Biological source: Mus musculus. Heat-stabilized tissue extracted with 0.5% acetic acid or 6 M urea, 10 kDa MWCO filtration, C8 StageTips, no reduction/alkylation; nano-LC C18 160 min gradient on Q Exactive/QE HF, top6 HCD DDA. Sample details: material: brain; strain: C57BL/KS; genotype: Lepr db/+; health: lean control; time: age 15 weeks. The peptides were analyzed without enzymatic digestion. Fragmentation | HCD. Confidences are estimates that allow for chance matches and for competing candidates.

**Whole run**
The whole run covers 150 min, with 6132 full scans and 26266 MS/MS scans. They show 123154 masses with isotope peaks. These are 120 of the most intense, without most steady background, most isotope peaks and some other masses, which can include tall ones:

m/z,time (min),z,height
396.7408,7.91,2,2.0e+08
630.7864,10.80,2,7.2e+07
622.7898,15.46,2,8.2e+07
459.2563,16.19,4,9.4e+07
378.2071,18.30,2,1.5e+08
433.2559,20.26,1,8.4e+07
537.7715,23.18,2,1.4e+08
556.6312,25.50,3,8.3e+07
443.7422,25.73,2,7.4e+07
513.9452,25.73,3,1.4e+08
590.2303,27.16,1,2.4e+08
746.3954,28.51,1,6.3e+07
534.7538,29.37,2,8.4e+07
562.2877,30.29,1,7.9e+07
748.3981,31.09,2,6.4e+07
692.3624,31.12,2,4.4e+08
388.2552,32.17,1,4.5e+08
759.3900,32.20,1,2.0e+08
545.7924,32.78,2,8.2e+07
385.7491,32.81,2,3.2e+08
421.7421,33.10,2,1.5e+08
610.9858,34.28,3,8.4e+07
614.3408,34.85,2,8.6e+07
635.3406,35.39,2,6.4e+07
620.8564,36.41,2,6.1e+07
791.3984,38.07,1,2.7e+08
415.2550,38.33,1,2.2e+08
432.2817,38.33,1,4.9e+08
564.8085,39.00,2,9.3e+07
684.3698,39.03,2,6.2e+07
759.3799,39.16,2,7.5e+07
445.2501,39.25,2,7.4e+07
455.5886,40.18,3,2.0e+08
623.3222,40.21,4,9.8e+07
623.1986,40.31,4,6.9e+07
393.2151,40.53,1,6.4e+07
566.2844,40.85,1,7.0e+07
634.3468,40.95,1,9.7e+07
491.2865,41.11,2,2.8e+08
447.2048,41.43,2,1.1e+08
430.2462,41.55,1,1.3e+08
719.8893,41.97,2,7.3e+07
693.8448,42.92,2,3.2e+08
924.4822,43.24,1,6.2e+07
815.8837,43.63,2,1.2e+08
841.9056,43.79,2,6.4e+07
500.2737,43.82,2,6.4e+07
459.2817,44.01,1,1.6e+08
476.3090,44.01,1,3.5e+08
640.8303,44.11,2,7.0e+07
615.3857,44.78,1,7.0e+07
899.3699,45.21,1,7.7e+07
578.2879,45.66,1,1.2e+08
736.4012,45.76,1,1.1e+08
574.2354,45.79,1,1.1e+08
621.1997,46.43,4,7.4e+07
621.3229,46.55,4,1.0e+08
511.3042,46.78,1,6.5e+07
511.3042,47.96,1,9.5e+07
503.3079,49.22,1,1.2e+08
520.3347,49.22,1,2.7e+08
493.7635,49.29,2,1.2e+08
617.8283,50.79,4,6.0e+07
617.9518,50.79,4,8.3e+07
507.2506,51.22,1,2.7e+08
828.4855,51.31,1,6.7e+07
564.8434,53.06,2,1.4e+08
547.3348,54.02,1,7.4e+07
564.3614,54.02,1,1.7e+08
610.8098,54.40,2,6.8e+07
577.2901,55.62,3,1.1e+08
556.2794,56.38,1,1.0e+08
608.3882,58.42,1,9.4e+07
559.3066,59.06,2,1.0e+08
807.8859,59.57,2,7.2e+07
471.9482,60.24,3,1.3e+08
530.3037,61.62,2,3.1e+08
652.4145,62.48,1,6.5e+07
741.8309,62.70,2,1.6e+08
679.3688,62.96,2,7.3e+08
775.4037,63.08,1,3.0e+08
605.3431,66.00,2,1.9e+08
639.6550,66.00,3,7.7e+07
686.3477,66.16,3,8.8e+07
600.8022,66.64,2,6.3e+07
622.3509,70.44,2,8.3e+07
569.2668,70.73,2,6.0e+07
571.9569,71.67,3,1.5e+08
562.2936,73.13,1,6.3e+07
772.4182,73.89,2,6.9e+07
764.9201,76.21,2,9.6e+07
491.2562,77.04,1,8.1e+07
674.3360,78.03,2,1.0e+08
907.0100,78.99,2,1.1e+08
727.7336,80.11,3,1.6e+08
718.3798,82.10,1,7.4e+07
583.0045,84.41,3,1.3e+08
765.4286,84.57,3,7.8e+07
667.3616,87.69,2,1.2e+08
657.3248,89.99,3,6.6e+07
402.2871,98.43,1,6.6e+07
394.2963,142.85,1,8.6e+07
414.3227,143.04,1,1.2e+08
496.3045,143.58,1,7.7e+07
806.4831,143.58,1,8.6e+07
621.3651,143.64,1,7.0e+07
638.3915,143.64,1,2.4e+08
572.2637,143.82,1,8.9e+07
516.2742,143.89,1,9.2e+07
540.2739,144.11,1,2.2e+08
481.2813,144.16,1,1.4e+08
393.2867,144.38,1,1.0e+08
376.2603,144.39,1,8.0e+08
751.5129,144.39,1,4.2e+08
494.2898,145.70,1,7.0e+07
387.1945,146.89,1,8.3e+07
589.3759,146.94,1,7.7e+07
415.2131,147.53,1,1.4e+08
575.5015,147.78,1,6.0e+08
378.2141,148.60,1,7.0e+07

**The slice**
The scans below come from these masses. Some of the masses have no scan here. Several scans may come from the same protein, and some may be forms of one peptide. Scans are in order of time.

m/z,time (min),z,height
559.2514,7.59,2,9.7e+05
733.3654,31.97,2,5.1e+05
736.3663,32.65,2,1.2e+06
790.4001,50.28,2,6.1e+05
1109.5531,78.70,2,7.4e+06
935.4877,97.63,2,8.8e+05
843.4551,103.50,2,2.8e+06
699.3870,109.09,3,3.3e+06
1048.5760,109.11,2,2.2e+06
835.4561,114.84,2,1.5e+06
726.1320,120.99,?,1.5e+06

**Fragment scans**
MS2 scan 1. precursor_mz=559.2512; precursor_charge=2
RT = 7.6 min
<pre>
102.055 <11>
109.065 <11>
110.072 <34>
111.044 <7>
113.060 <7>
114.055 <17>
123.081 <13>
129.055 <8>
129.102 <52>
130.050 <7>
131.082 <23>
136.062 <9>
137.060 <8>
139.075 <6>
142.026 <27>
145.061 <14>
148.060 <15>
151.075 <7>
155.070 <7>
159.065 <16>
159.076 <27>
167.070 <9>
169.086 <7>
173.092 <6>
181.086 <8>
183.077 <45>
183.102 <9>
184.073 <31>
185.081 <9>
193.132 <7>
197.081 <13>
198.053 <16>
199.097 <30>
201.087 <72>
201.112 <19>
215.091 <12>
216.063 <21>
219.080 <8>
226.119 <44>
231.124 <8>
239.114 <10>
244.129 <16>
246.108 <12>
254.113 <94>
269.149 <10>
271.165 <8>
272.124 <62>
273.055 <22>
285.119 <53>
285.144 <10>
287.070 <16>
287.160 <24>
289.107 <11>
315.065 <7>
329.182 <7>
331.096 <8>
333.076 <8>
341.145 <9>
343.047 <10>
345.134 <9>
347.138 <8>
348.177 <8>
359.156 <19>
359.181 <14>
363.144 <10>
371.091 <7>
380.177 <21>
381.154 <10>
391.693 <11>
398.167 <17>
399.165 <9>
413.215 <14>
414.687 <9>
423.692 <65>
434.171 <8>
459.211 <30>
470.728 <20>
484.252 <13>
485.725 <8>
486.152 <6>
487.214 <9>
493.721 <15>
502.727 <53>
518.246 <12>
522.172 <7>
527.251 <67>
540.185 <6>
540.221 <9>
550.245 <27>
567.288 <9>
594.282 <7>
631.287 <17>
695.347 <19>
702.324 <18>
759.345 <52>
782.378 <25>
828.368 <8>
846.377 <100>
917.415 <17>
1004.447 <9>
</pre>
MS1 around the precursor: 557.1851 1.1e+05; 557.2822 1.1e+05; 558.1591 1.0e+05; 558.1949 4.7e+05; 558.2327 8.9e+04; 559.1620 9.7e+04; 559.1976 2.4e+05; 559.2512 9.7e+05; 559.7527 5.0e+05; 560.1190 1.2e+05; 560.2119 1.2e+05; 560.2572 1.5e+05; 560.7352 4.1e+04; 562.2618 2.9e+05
Fragment matches: 148.060 is y1 | 285.119 is y2 | 413.215 is y3 | 484.252 is y4 | 631.287 is y5 | 702.324 is y6 | 759.345 is y7 | 380.177 is y7²⁺ | 846.377 is y8 | 423.692 is y8²⁺ | 917.415 is y9 | 459.211 is y9²⁺ | 1004.447 is y10 | 502.727 is y10²⁺ | 114.055 is b1 | 201.087 is b2 | 272.124 is b3 | 359.156 is b4 | 487.214 is b6 | 485.725 is b10²⁺ | 130.050 is y1-H2O | 567.288 is y5-CH4SO | 695.347 is y7-CH4SO | 348.177 is y7-CH4SO²⁺ | 782.378 is y8-CH4SO | 828.368 is y8-H2O | 391.693 is y8-CH4SO²⁺ | 414.687 is y8-H2O²⁺ | 470.728 is y10-CH4SO²⁺ | 493.721 is y10-H2O²⁺ | 183.077 is b2-H2O | 254.113 is b3-H2O | 341.145 is b4-H2O | 398.167 is b5-H2O | 173.092 is a2 | 244.129 is a3 | 527.251 is prec-CH4SO²⁺ | 550.245 is prec-H2O²⁺ | 131.082 is int(SA-CO) | 145.061 is int(SG) | 159.076 is int(SA) | 219.080 is int(AM[+15.9949]) | 246.108 is int(SAS) | 347.138 is int(GAM[+15.9949]A) | 102.055 is E immonium | 110.072 is H immonium
Proposed sequence: [+42.0106]-ASASGAM[+15.9949]AKHE
Certainty: 0.99
Lower-ranked matches: -
Source protein: Vesicle-associated membrane protein-associated protein A (Vapa, Q9WV55)

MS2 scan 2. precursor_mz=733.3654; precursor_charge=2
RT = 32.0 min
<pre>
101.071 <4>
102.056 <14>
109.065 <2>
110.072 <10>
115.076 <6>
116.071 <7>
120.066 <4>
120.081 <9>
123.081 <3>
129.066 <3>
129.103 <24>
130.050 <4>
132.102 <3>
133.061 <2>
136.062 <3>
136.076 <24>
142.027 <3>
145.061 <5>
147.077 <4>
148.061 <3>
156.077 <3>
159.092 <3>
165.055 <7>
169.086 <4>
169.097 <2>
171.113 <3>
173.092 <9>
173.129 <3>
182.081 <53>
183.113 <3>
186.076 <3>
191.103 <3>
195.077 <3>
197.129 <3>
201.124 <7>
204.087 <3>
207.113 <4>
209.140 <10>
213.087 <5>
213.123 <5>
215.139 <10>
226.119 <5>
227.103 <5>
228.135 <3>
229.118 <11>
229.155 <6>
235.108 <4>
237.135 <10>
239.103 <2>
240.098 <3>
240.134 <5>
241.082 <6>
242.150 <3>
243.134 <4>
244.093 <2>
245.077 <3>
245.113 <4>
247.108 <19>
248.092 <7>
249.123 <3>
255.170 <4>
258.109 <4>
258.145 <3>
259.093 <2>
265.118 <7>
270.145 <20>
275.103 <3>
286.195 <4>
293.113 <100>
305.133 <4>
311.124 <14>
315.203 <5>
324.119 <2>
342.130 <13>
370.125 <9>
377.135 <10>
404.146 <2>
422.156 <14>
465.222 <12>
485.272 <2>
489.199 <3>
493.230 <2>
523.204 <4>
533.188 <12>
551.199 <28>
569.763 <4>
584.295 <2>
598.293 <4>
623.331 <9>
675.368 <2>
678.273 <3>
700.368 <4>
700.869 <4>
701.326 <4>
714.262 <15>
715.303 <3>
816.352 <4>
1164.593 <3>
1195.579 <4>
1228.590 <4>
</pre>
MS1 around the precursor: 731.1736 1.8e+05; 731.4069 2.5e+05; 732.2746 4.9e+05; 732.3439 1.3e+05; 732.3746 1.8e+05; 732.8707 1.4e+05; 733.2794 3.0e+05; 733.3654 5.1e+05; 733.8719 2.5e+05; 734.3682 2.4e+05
Fragment matches: 120.066 is y1 | 191.103 is y2 | 675.368 is y6 | 293.113 is b2 | 422.156 is b3 | 678.273 is b5 | 102.056 is y1-H2O | 173.092 is y2-H2O | 275.103 is b2-H2O | 404.146 is b3-H2O | 533.188 is b4-NH3 | 265.118 is a2 | 485.272 is int(QEKV) | 101.071 is Q immonium | 136.076 is Y immonium
Proposed sequence: YEEQQIQEKVAT
Certainty: 0.99
Lower-ranked matches: -
Source protein: Serine/arginine repetitive matrix protein 2 (Srrm2, Q8BTI8)

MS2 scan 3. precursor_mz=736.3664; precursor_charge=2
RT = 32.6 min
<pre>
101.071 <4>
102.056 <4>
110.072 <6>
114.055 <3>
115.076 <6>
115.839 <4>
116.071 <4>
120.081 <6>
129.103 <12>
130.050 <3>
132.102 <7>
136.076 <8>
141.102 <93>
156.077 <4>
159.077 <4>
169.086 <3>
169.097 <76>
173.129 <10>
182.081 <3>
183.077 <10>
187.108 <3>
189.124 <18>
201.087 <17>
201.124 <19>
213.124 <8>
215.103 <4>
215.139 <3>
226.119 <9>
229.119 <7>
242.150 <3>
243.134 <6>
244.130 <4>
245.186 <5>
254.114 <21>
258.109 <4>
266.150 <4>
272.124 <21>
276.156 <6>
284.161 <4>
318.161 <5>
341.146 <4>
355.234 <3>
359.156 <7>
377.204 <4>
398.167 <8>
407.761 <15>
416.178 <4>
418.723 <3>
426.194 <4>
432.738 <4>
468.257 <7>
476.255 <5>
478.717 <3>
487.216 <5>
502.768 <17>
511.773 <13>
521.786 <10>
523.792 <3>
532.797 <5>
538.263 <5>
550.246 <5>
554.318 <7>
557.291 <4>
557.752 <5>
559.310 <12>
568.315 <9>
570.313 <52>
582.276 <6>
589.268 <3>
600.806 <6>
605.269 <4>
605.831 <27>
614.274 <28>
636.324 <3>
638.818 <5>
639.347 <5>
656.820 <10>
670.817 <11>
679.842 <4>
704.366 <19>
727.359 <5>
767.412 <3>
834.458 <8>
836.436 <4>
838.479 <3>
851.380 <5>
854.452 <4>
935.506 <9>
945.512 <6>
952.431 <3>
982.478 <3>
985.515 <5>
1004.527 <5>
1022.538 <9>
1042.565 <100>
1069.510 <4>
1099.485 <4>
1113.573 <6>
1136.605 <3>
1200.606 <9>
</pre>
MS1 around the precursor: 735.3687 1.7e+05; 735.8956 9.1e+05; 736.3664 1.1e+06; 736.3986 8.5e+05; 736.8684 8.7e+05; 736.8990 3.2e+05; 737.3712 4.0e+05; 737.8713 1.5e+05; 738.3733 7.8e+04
Against scan 1, the neutral mass is about 354.23 Da heavier. The peaks in common include that scan's b1, b2, b3, b4 and b6. Moved by the same mass, divided by the ion's charge: that scan's y2 to 639.347 (y5 here), y4 to 838.479 (y7 here), y5 to 985.515 (y8 here), y7 to 1113.573 (y10 here), y7²⁺ to 557.291 (y10²⁺ here).
Fragment matches: 132.102 is y1 | 245.186 is y2 | 639.347 is y5 | 838.479 is y7 | 985.515 is y8 | 1113.573 is y10 | 557.291 is y10²⁺ | 1200.606 is y11 | 600.806 is y11²⁺ | 636.324 is y12²⁺ | 679.842 is y13²⁺ | 114.055 is b1 | 201.087 is b2 | 272.124 is b3 | 359.156 is b4 | 416.178 is b5 | 487.216 is b6 | 1099.485 is b11 | 550.246 is b11²⁺ | 614.274 is b12²⁺ | 670.817 is b13²⁺ | 355.234 is y3-H2O | 1136.605 is y11-CH4SO | 183.077 is b2-H2O | 254.114 is b3-H2O | 341.146 is b4-H2O | 398.167 is b5-H2O | 952.431 is b10-H2O | 605.269 is b12-H2O²⁺ | 244.130 is a3 | 704.366 is prec-CH4SO²⁺ | 727.359 is prec-H2O²⁺ | 101.071 is Q immonium | 102.056 is E immonium | 110.072 is H immonium
Proposed sequence: [+42.0106]-ASASGAM[+15.9949]AKHEQIL
Certainty: 0.99
Lower-ranked matches: -
Source protein: Vesicle-associated membrane protein-associated protein A (Vapa, Q9WV55)

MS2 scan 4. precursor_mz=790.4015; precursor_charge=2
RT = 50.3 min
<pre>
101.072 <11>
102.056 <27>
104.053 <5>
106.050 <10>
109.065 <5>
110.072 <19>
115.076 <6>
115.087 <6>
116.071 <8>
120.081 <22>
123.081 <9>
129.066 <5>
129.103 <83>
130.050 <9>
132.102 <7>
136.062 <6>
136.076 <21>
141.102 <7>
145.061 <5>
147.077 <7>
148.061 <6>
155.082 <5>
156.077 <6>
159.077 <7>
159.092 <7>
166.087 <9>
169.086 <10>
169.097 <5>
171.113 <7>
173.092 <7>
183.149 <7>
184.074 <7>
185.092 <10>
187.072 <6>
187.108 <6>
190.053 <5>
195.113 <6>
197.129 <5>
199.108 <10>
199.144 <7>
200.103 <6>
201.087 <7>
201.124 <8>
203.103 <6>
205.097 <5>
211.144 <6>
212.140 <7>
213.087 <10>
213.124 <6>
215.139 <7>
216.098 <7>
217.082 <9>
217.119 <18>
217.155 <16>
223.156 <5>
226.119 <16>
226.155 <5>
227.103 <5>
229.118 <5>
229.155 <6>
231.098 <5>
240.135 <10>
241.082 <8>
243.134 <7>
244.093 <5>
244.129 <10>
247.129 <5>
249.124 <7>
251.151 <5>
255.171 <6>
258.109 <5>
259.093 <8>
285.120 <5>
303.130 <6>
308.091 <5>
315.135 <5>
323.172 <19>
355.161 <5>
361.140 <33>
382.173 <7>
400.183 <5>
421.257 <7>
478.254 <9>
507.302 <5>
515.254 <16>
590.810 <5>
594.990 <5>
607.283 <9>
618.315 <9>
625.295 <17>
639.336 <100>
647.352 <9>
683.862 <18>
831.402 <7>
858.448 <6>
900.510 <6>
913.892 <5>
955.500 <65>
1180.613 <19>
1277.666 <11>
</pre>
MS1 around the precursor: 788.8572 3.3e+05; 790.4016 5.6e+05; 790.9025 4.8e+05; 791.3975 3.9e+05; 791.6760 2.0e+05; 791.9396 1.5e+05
Fragment matches: 166.087 is y1 | 421.257 is y3 | 647.352 is y5 | 858.448 is y7 | 955.500 is y8 | 478.254 is y8²⁺ | 1180.613 is y10 | 590.810 is y10²⁺ | 1277.666 is y11 | 639.336 is y11²⁺ | 159.077 is b2 | 216.098 is b3 | 303.130 is b4 | 400.183 is b5 | 625.295 is b7 | 285.120 is b4-H2O | 382.173 is b5-H2O | 607.283 is b7-H2O | 323.172 is int(PPQ) | 101.072 is Q immonium | 102.056 is E immonium | 120.081 is F immonium
Proposed sequence: TGGSPPQPPNPEVRF
Certainty: 0.99
Lower-ranked matches: -
Source protein: Ubiquilin-2 (Ubqln2, Q9QZM0)

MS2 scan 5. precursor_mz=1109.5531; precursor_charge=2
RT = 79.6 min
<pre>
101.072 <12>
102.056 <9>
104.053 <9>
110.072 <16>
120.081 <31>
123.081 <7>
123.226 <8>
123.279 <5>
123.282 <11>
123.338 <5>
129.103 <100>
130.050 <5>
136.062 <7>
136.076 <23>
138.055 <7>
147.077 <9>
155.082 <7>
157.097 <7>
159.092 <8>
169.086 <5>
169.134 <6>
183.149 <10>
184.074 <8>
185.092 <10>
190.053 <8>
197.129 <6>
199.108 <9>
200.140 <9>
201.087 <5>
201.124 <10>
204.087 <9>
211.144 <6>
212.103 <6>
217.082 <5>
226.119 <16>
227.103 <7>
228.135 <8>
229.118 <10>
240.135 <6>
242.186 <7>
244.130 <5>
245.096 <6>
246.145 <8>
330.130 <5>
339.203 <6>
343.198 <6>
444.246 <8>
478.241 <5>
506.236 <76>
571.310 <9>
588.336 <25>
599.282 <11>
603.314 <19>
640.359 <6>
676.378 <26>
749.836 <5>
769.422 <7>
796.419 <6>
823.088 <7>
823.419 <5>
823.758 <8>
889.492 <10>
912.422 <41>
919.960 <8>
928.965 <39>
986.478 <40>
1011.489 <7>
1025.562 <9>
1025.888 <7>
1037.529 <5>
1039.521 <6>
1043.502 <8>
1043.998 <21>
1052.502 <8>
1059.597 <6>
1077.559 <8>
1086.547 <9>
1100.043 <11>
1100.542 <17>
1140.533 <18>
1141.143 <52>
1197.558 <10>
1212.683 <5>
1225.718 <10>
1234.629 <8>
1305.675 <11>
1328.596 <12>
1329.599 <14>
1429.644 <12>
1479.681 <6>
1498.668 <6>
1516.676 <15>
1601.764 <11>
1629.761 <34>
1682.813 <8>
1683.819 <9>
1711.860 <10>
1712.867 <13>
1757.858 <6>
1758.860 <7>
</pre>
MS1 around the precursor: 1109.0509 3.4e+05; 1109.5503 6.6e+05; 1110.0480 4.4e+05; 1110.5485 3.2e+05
Fragment matches: none
Proposed sequence: no confident match

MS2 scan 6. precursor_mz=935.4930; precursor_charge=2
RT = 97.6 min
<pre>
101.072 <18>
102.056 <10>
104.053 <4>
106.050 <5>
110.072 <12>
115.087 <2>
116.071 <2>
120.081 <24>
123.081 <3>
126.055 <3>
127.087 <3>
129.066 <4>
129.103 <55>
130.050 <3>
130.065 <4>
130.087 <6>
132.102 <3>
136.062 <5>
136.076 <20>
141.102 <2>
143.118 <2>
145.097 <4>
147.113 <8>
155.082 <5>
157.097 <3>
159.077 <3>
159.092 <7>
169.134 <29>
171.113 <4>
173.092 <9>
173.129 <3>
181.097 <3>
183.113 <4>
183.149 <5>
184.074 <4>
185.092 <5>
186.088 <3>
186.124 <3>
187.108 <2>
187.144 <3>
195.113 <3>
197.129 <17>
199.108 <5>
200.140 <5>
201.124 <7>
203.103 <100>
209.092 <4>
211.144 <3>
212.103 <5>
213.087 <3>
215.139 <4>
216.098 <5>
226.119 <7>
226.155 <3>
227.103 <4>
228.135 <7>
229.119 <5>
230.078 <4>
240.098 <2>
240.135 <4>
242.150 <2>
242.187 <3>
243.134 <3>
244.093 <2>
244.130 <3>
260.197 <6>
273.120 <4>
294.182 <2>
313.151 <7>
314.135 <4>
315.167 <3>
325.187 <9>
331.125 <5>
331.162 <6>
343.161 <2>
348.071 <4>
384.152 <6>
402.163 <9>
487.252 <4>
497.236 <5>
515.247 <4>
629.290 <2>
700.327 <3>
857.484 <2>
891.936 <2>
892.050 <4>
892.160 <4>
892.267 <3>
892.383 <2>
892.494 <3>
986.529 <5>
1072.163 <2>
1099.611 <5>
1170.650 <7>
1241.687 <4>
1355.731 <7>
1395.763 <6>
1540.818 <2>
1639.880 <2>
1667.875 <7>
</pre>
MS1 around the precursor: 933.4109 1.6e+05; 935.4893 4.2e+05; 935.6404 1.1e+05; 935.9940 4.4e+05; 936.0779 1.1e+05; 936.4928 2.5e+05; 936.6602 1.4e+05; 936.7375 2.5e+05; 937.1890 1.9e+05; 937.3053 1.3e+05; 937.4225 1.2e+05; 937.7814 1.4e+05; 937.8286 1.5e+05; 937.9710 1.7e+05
Fragment matches: 106.050 is y1 | 203.103 is y2 | 331.162 is y3 | 857.484 is y8 | 986.529 is y9 | 1099.611 is y10 | 1170.650 is y11 | 1241.687 is y12 | 1355.731 is y13 | 173.092 is b2 | 402.163 is b5 | 515.247 is b6 | 629.290 is b7 | 700.327 is b8 | 1395.763 is b14 | 1667.875 is b17 | 185.092 is y2-H2O | 313.151 is y3-H2O | 314.135 is y3-NH3 | 155.082 is b2-H2O | 212.103 is b3-H2O | 384.152 is b5-H2O | 497.236 is b6-H2O | 145.097 is a2 | 487.252 is a6 | 1639.880 is a17 | 216.098 is int(TGG) | 230.078 is int(GGD) | 273.120 is int(GSQ) | 331.125 is int(TGGD) | 343.161 is int(DIN) | 101.072 is Q immonium | 102.056 is E immonium
Proposed sequence: ATGGDINAAIERLLGSQPS
Certainty: 0.99
Lower-ranked matches: -
Source protein: Ubiquilin-2 (Ubqln2, Q9QZM0) (or a close relative)

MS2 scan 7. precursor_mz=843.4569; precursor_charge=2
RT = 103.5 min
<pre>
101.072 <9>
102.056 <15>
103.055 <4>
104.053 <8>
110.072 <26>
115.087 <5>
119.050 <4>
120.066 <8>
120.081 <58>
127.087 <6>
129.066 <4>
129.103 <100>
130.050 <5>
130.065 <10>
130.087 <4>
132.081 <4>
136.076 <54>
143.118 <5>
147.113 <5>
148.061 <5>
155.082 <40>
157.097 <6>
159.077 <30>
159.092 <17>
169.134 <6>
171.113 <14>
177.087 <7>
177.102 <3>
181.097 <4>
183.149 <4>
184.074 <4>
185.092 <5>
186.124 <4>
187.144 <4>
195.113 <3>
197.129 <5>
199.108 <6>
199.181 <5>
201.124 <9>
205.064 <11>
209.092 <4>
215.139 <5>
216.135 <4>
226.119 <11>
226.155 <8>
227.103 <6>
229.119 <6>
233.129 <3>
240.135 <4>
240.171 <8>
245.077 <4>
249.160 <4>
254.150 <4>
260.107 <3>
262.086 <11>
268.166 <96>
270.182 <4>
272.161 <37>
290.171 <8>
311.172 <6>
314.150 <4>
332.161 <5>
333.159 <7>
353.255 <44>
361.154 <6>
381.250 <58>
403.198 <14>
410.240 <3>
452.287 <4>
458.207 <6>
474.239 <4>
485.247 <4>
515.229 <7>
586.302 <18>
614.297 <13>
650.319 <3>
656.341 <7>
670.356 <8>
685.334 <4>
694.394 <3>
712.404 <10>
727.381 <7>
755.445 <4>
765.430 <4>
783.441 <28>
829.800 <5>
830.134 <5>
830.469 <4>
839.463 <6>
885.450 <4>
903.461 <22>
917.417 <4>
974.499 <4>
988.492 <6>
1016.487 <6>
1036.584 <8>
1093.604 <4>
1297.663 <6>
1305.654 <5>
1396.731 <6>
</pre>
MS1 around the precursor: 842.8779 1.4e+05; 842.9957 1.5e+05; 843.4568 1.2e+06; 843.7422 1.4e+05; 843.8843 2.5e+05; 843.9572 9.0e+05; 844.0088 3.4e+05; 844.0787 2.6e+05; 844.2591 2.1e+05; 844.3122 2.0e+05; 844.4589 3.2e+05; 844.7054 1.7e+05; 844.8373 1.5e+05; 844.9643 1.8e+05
Fragment matches: 120.066 is y1 | 177.087 is y2 | 290.171 is y3 | 650.319 is y7 | 903.461 is y10 | 974.499 is y11 | 1305.654 is y14 | 155.082 is b2 | 268.166 is b3 | 381.250 is b4 | 712.404 is b7 | 783.441 is b8 | 1036.584 is b11 | 1093.604 is b12 | 1297.663 is b14 | 1396.731 is b15 | 102.056 is y1-H2O | 159.077 is y2-H2O | 272.161 is y3-H2O | 839.463 is y10-CH4SO | 885.450 is y10-H2O | 694.394 is b7-H2O | 765.430 is b8-H2O | 127.087 is a2 | 240.171 is a3 | 353.255 is a4 | 755.445 is a8 | 129.103 is int(GV-CO) | 143.118 is int(GL-CO) | 157.097 is int(GV) | 171.113 is int(GL) | 185.092 is int(PS) | 205.064 is int(GM[+15.9949]) | 226.119 is int(APG) | 254.150 is int(PGV) | 262.086 is int(GM[+15.9949]G) | 270.182 is int(GVL) | 311.172 is int(PGVG) | 314.150 is int(PSF-H2O) | 332.161 is int(PSF) | 361.154 is int(GVGM[+15.9949]) | 403.198 is int(PSFA) | 458.207 is int(PGVGM[+15.9949]) | 515.229 is int(PGVGM[+15.9949]G) | 104.053 is M immonium | 120.081 is F immonium
Proposed sequence: PGLIPSFAPGVGM[+15.9949]GVLGT
Certainty: 0.99
Lower-ranked matches: -
Source protein: Ubiquilin-2 (Ubqln2, Q9QZM0)

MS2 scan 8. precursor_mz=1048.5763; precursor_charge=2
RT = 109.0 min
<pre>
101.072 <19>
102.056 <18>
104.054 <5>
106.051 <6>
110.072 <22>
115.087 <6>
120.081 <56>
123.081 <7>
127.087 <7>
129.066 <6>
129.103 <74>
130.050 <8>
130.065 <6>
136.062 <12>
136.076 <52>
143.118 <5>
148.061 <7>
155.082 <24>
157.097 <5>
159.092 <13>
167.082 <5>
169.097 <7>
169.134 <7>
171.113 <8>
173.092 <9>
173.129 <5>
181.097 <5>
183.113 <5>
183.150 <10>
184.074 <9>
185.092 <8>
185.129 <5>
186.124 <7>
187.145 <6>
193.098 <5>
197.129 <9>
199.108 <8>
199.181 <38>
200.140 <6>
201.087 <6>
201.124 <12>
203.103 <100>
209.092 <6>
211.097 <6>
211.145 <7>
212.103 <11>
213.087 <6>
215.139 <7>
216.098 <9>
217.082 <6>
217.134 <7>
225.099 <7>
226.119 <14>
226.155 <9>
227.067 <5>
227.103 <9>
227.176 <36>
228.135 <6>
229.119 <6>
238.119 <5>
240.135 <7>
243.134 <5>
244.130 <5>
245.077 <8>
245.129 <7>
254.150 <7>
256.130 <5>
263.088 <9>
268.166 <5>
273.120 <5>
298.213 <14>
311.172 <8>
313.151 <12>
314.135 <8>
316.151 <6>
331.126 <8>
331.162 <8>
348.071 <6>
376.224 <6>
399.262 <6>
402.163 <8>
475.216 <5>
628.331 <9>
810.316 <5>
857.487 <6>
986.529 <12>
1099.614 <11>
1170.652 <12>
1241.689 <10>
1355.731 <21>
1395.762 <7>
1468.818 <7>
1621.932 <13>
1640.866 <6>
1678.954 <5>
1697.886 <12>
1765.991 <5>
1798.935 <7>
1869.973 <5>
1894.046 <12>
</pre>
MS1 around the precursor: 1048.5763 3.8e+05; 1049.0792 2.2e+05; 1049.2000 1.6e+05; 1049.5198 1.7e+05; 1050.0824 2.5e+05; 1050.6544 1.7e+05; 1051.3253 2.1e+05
Relative to scan 6, the neutral mass is about 226.17 Da heavier. The peaks in common include that scan's y2, y3, y8, y9, y10, y11, y12 and y13. Moved by the same mass: scan 6's b2 to 399.262 (b4 here), b5 to 628.331 (b7 here), b14 to 1621.932 (b16 here), b17 to 1894.046 (b19 here).
Fragment matches: 106.051 is y1 | 203.103 is y2 | 331.162 is y3 | 475.216 is y5 | 857.487 is y8 | 986.529 is y9 | 1099.614 is y10 | 1170.652 is y11 | 1241.689 is y12 | 1355.731 is y13 | 1468.818 is y14 | 1640.866 is y16 | 1697.886 is y17 | 1798.935 is y18 | 1869.973 is y19 | 227.176 is b2 | 298.213 is b3 | 399.262 is b4 | 628.331 is b7 | 1395.762 is b14 | 1621.932 is b16 | 1678.954 is b17 | 1765.991 is b18 | 1894.046 is b19 | 185.092 is y2-H2O | 313.151 is y3-H2O | 314.135 is y3-NH3 | 199.181 is a2 | 216.098 is int(TGG) | 273.120 is int(GSQ) | 331.126 is int(TGGD) | 101.072 is Q immonium | 102.056 is E immonium
Proposed sequence: LIATGGDINAAIERLLGSQPS
Certainty: 0.99
Lower-ranked matches: -
Source protein: Ubiquilin-2 (Ubqln2, Q9QZM0) (or a close relative)

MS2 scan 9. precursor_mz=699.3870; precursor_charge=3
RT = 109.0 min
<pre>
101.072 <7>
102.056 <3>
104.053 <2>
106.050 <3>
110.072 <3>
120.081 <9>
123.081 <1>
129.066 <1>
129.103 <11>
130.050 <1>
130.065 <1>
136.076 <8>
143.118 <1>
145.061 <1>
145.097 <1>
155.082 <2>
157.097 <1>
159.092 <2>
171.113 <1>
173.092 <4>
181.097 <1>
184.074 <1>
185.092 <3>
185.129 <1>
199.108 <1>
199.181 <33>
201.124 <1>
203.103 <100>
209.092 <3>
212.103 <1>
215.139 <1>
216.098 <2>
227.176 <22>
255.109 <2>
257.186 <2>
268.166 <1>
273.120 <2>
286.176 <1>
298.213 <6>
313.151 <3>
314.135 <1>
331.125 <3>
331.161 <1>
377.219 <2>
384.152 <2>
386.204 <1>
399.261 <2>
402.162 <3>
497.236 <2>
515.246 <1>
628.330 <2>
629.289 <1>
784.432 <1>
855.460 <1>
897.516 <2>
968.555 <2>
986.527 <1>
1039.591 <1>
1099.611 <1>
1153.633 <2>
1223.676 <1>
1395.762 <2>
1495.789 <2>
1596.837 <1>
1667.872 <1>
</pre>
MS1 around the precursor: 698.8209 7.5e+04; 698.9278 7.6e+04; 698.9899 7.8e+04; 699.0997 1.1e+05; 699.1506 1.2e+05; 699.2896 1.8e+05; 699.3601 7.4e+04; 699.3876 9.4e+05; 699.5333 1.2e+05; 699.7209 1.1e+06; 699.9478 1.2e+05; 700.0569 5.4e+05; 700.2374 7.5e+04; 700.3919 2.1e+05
Same neutral mass as scan 8, at another charge and at about the same time. Recurring here: that scan's b4, b7, b14, y1, y2, y3, y9 and y10.
Fragment matches: 106.050 is y1 | 203.103 is y2 | 331.161 is y3 | 986.527 is y9 | 1099.611 is y10 | 227.176 is b2 | 298.213 is b3 | 399.261 is b4 | 628.330 is b7 | 855.460 is b9 | 1395.762 is b14 | 185.092 is y2-H2O | 313.151 is y3-H2O | 314.135 is y3-NH3 | 1223.676 is y12-H2O | 199.181 is a2 | 143.118 is int(LG-CO) | 145.061 is int(GS) | 145.097 is int(AT-CO) | 155.082 is int(AT-H2O) | 171.113 is int(LG) | 173.092 is int(AT) | 185.129 is int(IA) | 216.098 is int(SQ) | 255.109 is int(GSQ-H2O) | 268.166 is int(IAT-H2O) | 273.120 is int(GSQ) | 286.176 is int(IAT) | 331.125 is int(TGGD) | 386.204 is int(LGSQ) | 101.072 is Q immonium | 102.056 is E immonium
Proposed sequence: LIATGGDINAAIERLLGSQPS
Certainty: 0.99
Lower-ranked matches: -
Source protein: Ubiquilin-2 (Ubqln2, Q9QZM0) (or a close relative)

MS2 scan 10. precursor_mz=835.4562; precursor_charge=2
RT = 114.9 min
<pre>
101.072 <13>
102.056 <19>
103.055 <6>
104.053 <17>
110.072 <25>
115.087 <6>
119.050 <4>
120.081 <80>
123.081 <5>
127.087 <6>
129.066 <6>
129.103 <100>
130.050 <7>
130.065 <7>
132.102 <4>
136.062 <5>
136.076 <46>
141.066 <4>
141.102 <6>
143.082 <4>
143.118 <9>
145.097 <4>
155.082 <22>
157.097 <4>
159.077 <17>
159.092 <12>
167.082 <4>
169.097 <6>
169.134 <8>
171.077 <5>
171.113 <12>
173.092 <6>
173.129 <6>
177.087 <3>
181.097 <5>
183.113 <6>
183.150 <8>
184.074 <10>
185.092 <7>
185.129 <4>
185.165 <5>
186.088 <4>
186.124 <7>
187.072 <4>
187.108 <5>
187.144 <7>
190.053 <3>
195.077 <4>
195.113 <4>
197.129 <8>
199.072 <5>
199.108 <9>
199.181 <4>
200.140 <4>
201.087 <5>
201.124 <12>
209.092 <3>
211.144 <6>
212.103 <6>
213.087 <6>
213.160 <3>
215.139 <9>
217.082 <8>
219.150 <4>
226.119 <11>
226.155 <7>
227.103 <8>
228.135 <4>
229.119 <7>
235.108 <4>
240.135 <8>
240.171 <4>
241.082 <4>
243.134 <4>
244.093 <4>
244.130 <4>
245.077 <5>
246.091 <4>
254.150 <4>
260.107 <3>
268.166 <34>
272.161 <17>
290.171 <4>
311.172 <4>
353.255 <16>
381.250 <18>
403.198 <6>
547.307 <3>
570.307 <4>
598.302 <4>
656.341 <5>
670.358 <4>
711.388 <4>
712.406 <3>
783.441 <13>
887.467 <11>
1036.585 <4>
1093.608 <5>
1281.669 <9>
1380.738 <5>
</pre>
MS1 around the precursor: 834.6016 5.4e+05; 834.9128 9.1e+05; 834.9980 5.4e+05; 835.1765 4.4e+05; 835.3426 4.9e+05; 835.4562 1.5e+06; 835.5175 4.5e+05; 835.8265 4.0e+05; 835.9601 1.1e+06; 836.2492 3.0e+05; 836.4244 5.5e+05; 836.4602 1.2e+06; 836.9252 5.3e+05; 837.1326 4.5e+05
Relative to scan 7, this peptide measures about 16.00 Da lighter. The peaks in common include that scan's b3, b4, b7, b8, b11, b12, y2 and y3. Shifted by that mass: that scan's b14 to 1281.669, b15 to 1380.738, y10 to 887.467.
Fragment matches: 177.087 is y2 | 290.171 is y3 | 887.467 is y10 | 155.082 is b2 | 268.166 is b3 | 381.250 is b4 | 712.406 is b7 | 783.441 is b8 | 1036.585 is b11 | 1093.608 is b12 | 1281.669 is b14 | 1380.738 is b15 | 102.056 is y1-H2O | 159.077 is y2-H2O | 272.161 is y3-H2O | 127.087 is a2 | 240.171 is a3 | 353.255 is a4 | 226.119 is int(APG) | 246.091 is int(GMG) | 254.150 is int(PGV) | 311.172 is int(PGVG) | 403.198 is int(PSFA) | 104.053 is M immonium | 120.081 is F immonium
Proposed sequence: PGLIPSFAPGVGMGVLGT
Certainty: 0.99
Lower-ranked matches: -
Source protein: Ubiquilin-2 (Ubqln2, Q9QZM0)

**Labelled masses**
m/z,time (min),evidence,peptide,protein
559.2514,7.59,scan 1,[+42.0106]-ASASGAM[+15.9949]AKHE,Vapa
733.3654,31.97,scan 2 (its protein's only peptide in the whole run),YEEQQIQEKVAT,Srrm2 (rests on one peptide)
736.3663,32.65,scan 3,[+42.0106]-ASASGAM[+15.9949]AKHEQIL,Vapa
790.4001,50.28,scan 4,TGGSPPQPPNPEVRF,Ubqln2
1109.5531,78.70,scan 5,no label,-
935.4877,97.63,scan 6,ATGGDINAAIERLLGSQPS,Ubqln2 (or a close relative)
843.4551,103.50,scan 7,PGLIPSFAPGVGM[+15.9949]GVLGT,Ubqln2
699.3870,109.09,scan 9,LIATGGDINAAIERLLGSQPS,Ubqln2 (or a close relative)
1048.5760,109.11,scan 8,LIATGGDINAAIERLLGSQPS,Ubqln2 (or a close relative)
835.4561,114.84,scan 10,PGLIPSFAPGVGMGVLGT,Ubqln2
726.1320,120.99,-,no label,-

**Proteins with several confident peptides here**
- Scans 1 and 3: 2 peptides of Vesicle-associated membrane protein-associated protein A (Vapa, Q9WV55). These scans cover residues 2-15 of its 249 residues.
- Scans 4, 6, 7, 8, 9 and 10: 4 peptides of Ubiquilin-2 (Ubqln2, Q9QZM0). These scans cover residues 484-501, 582-596 and 618-638 of its 638 residues. 2 of the peptides could also come from a close relative.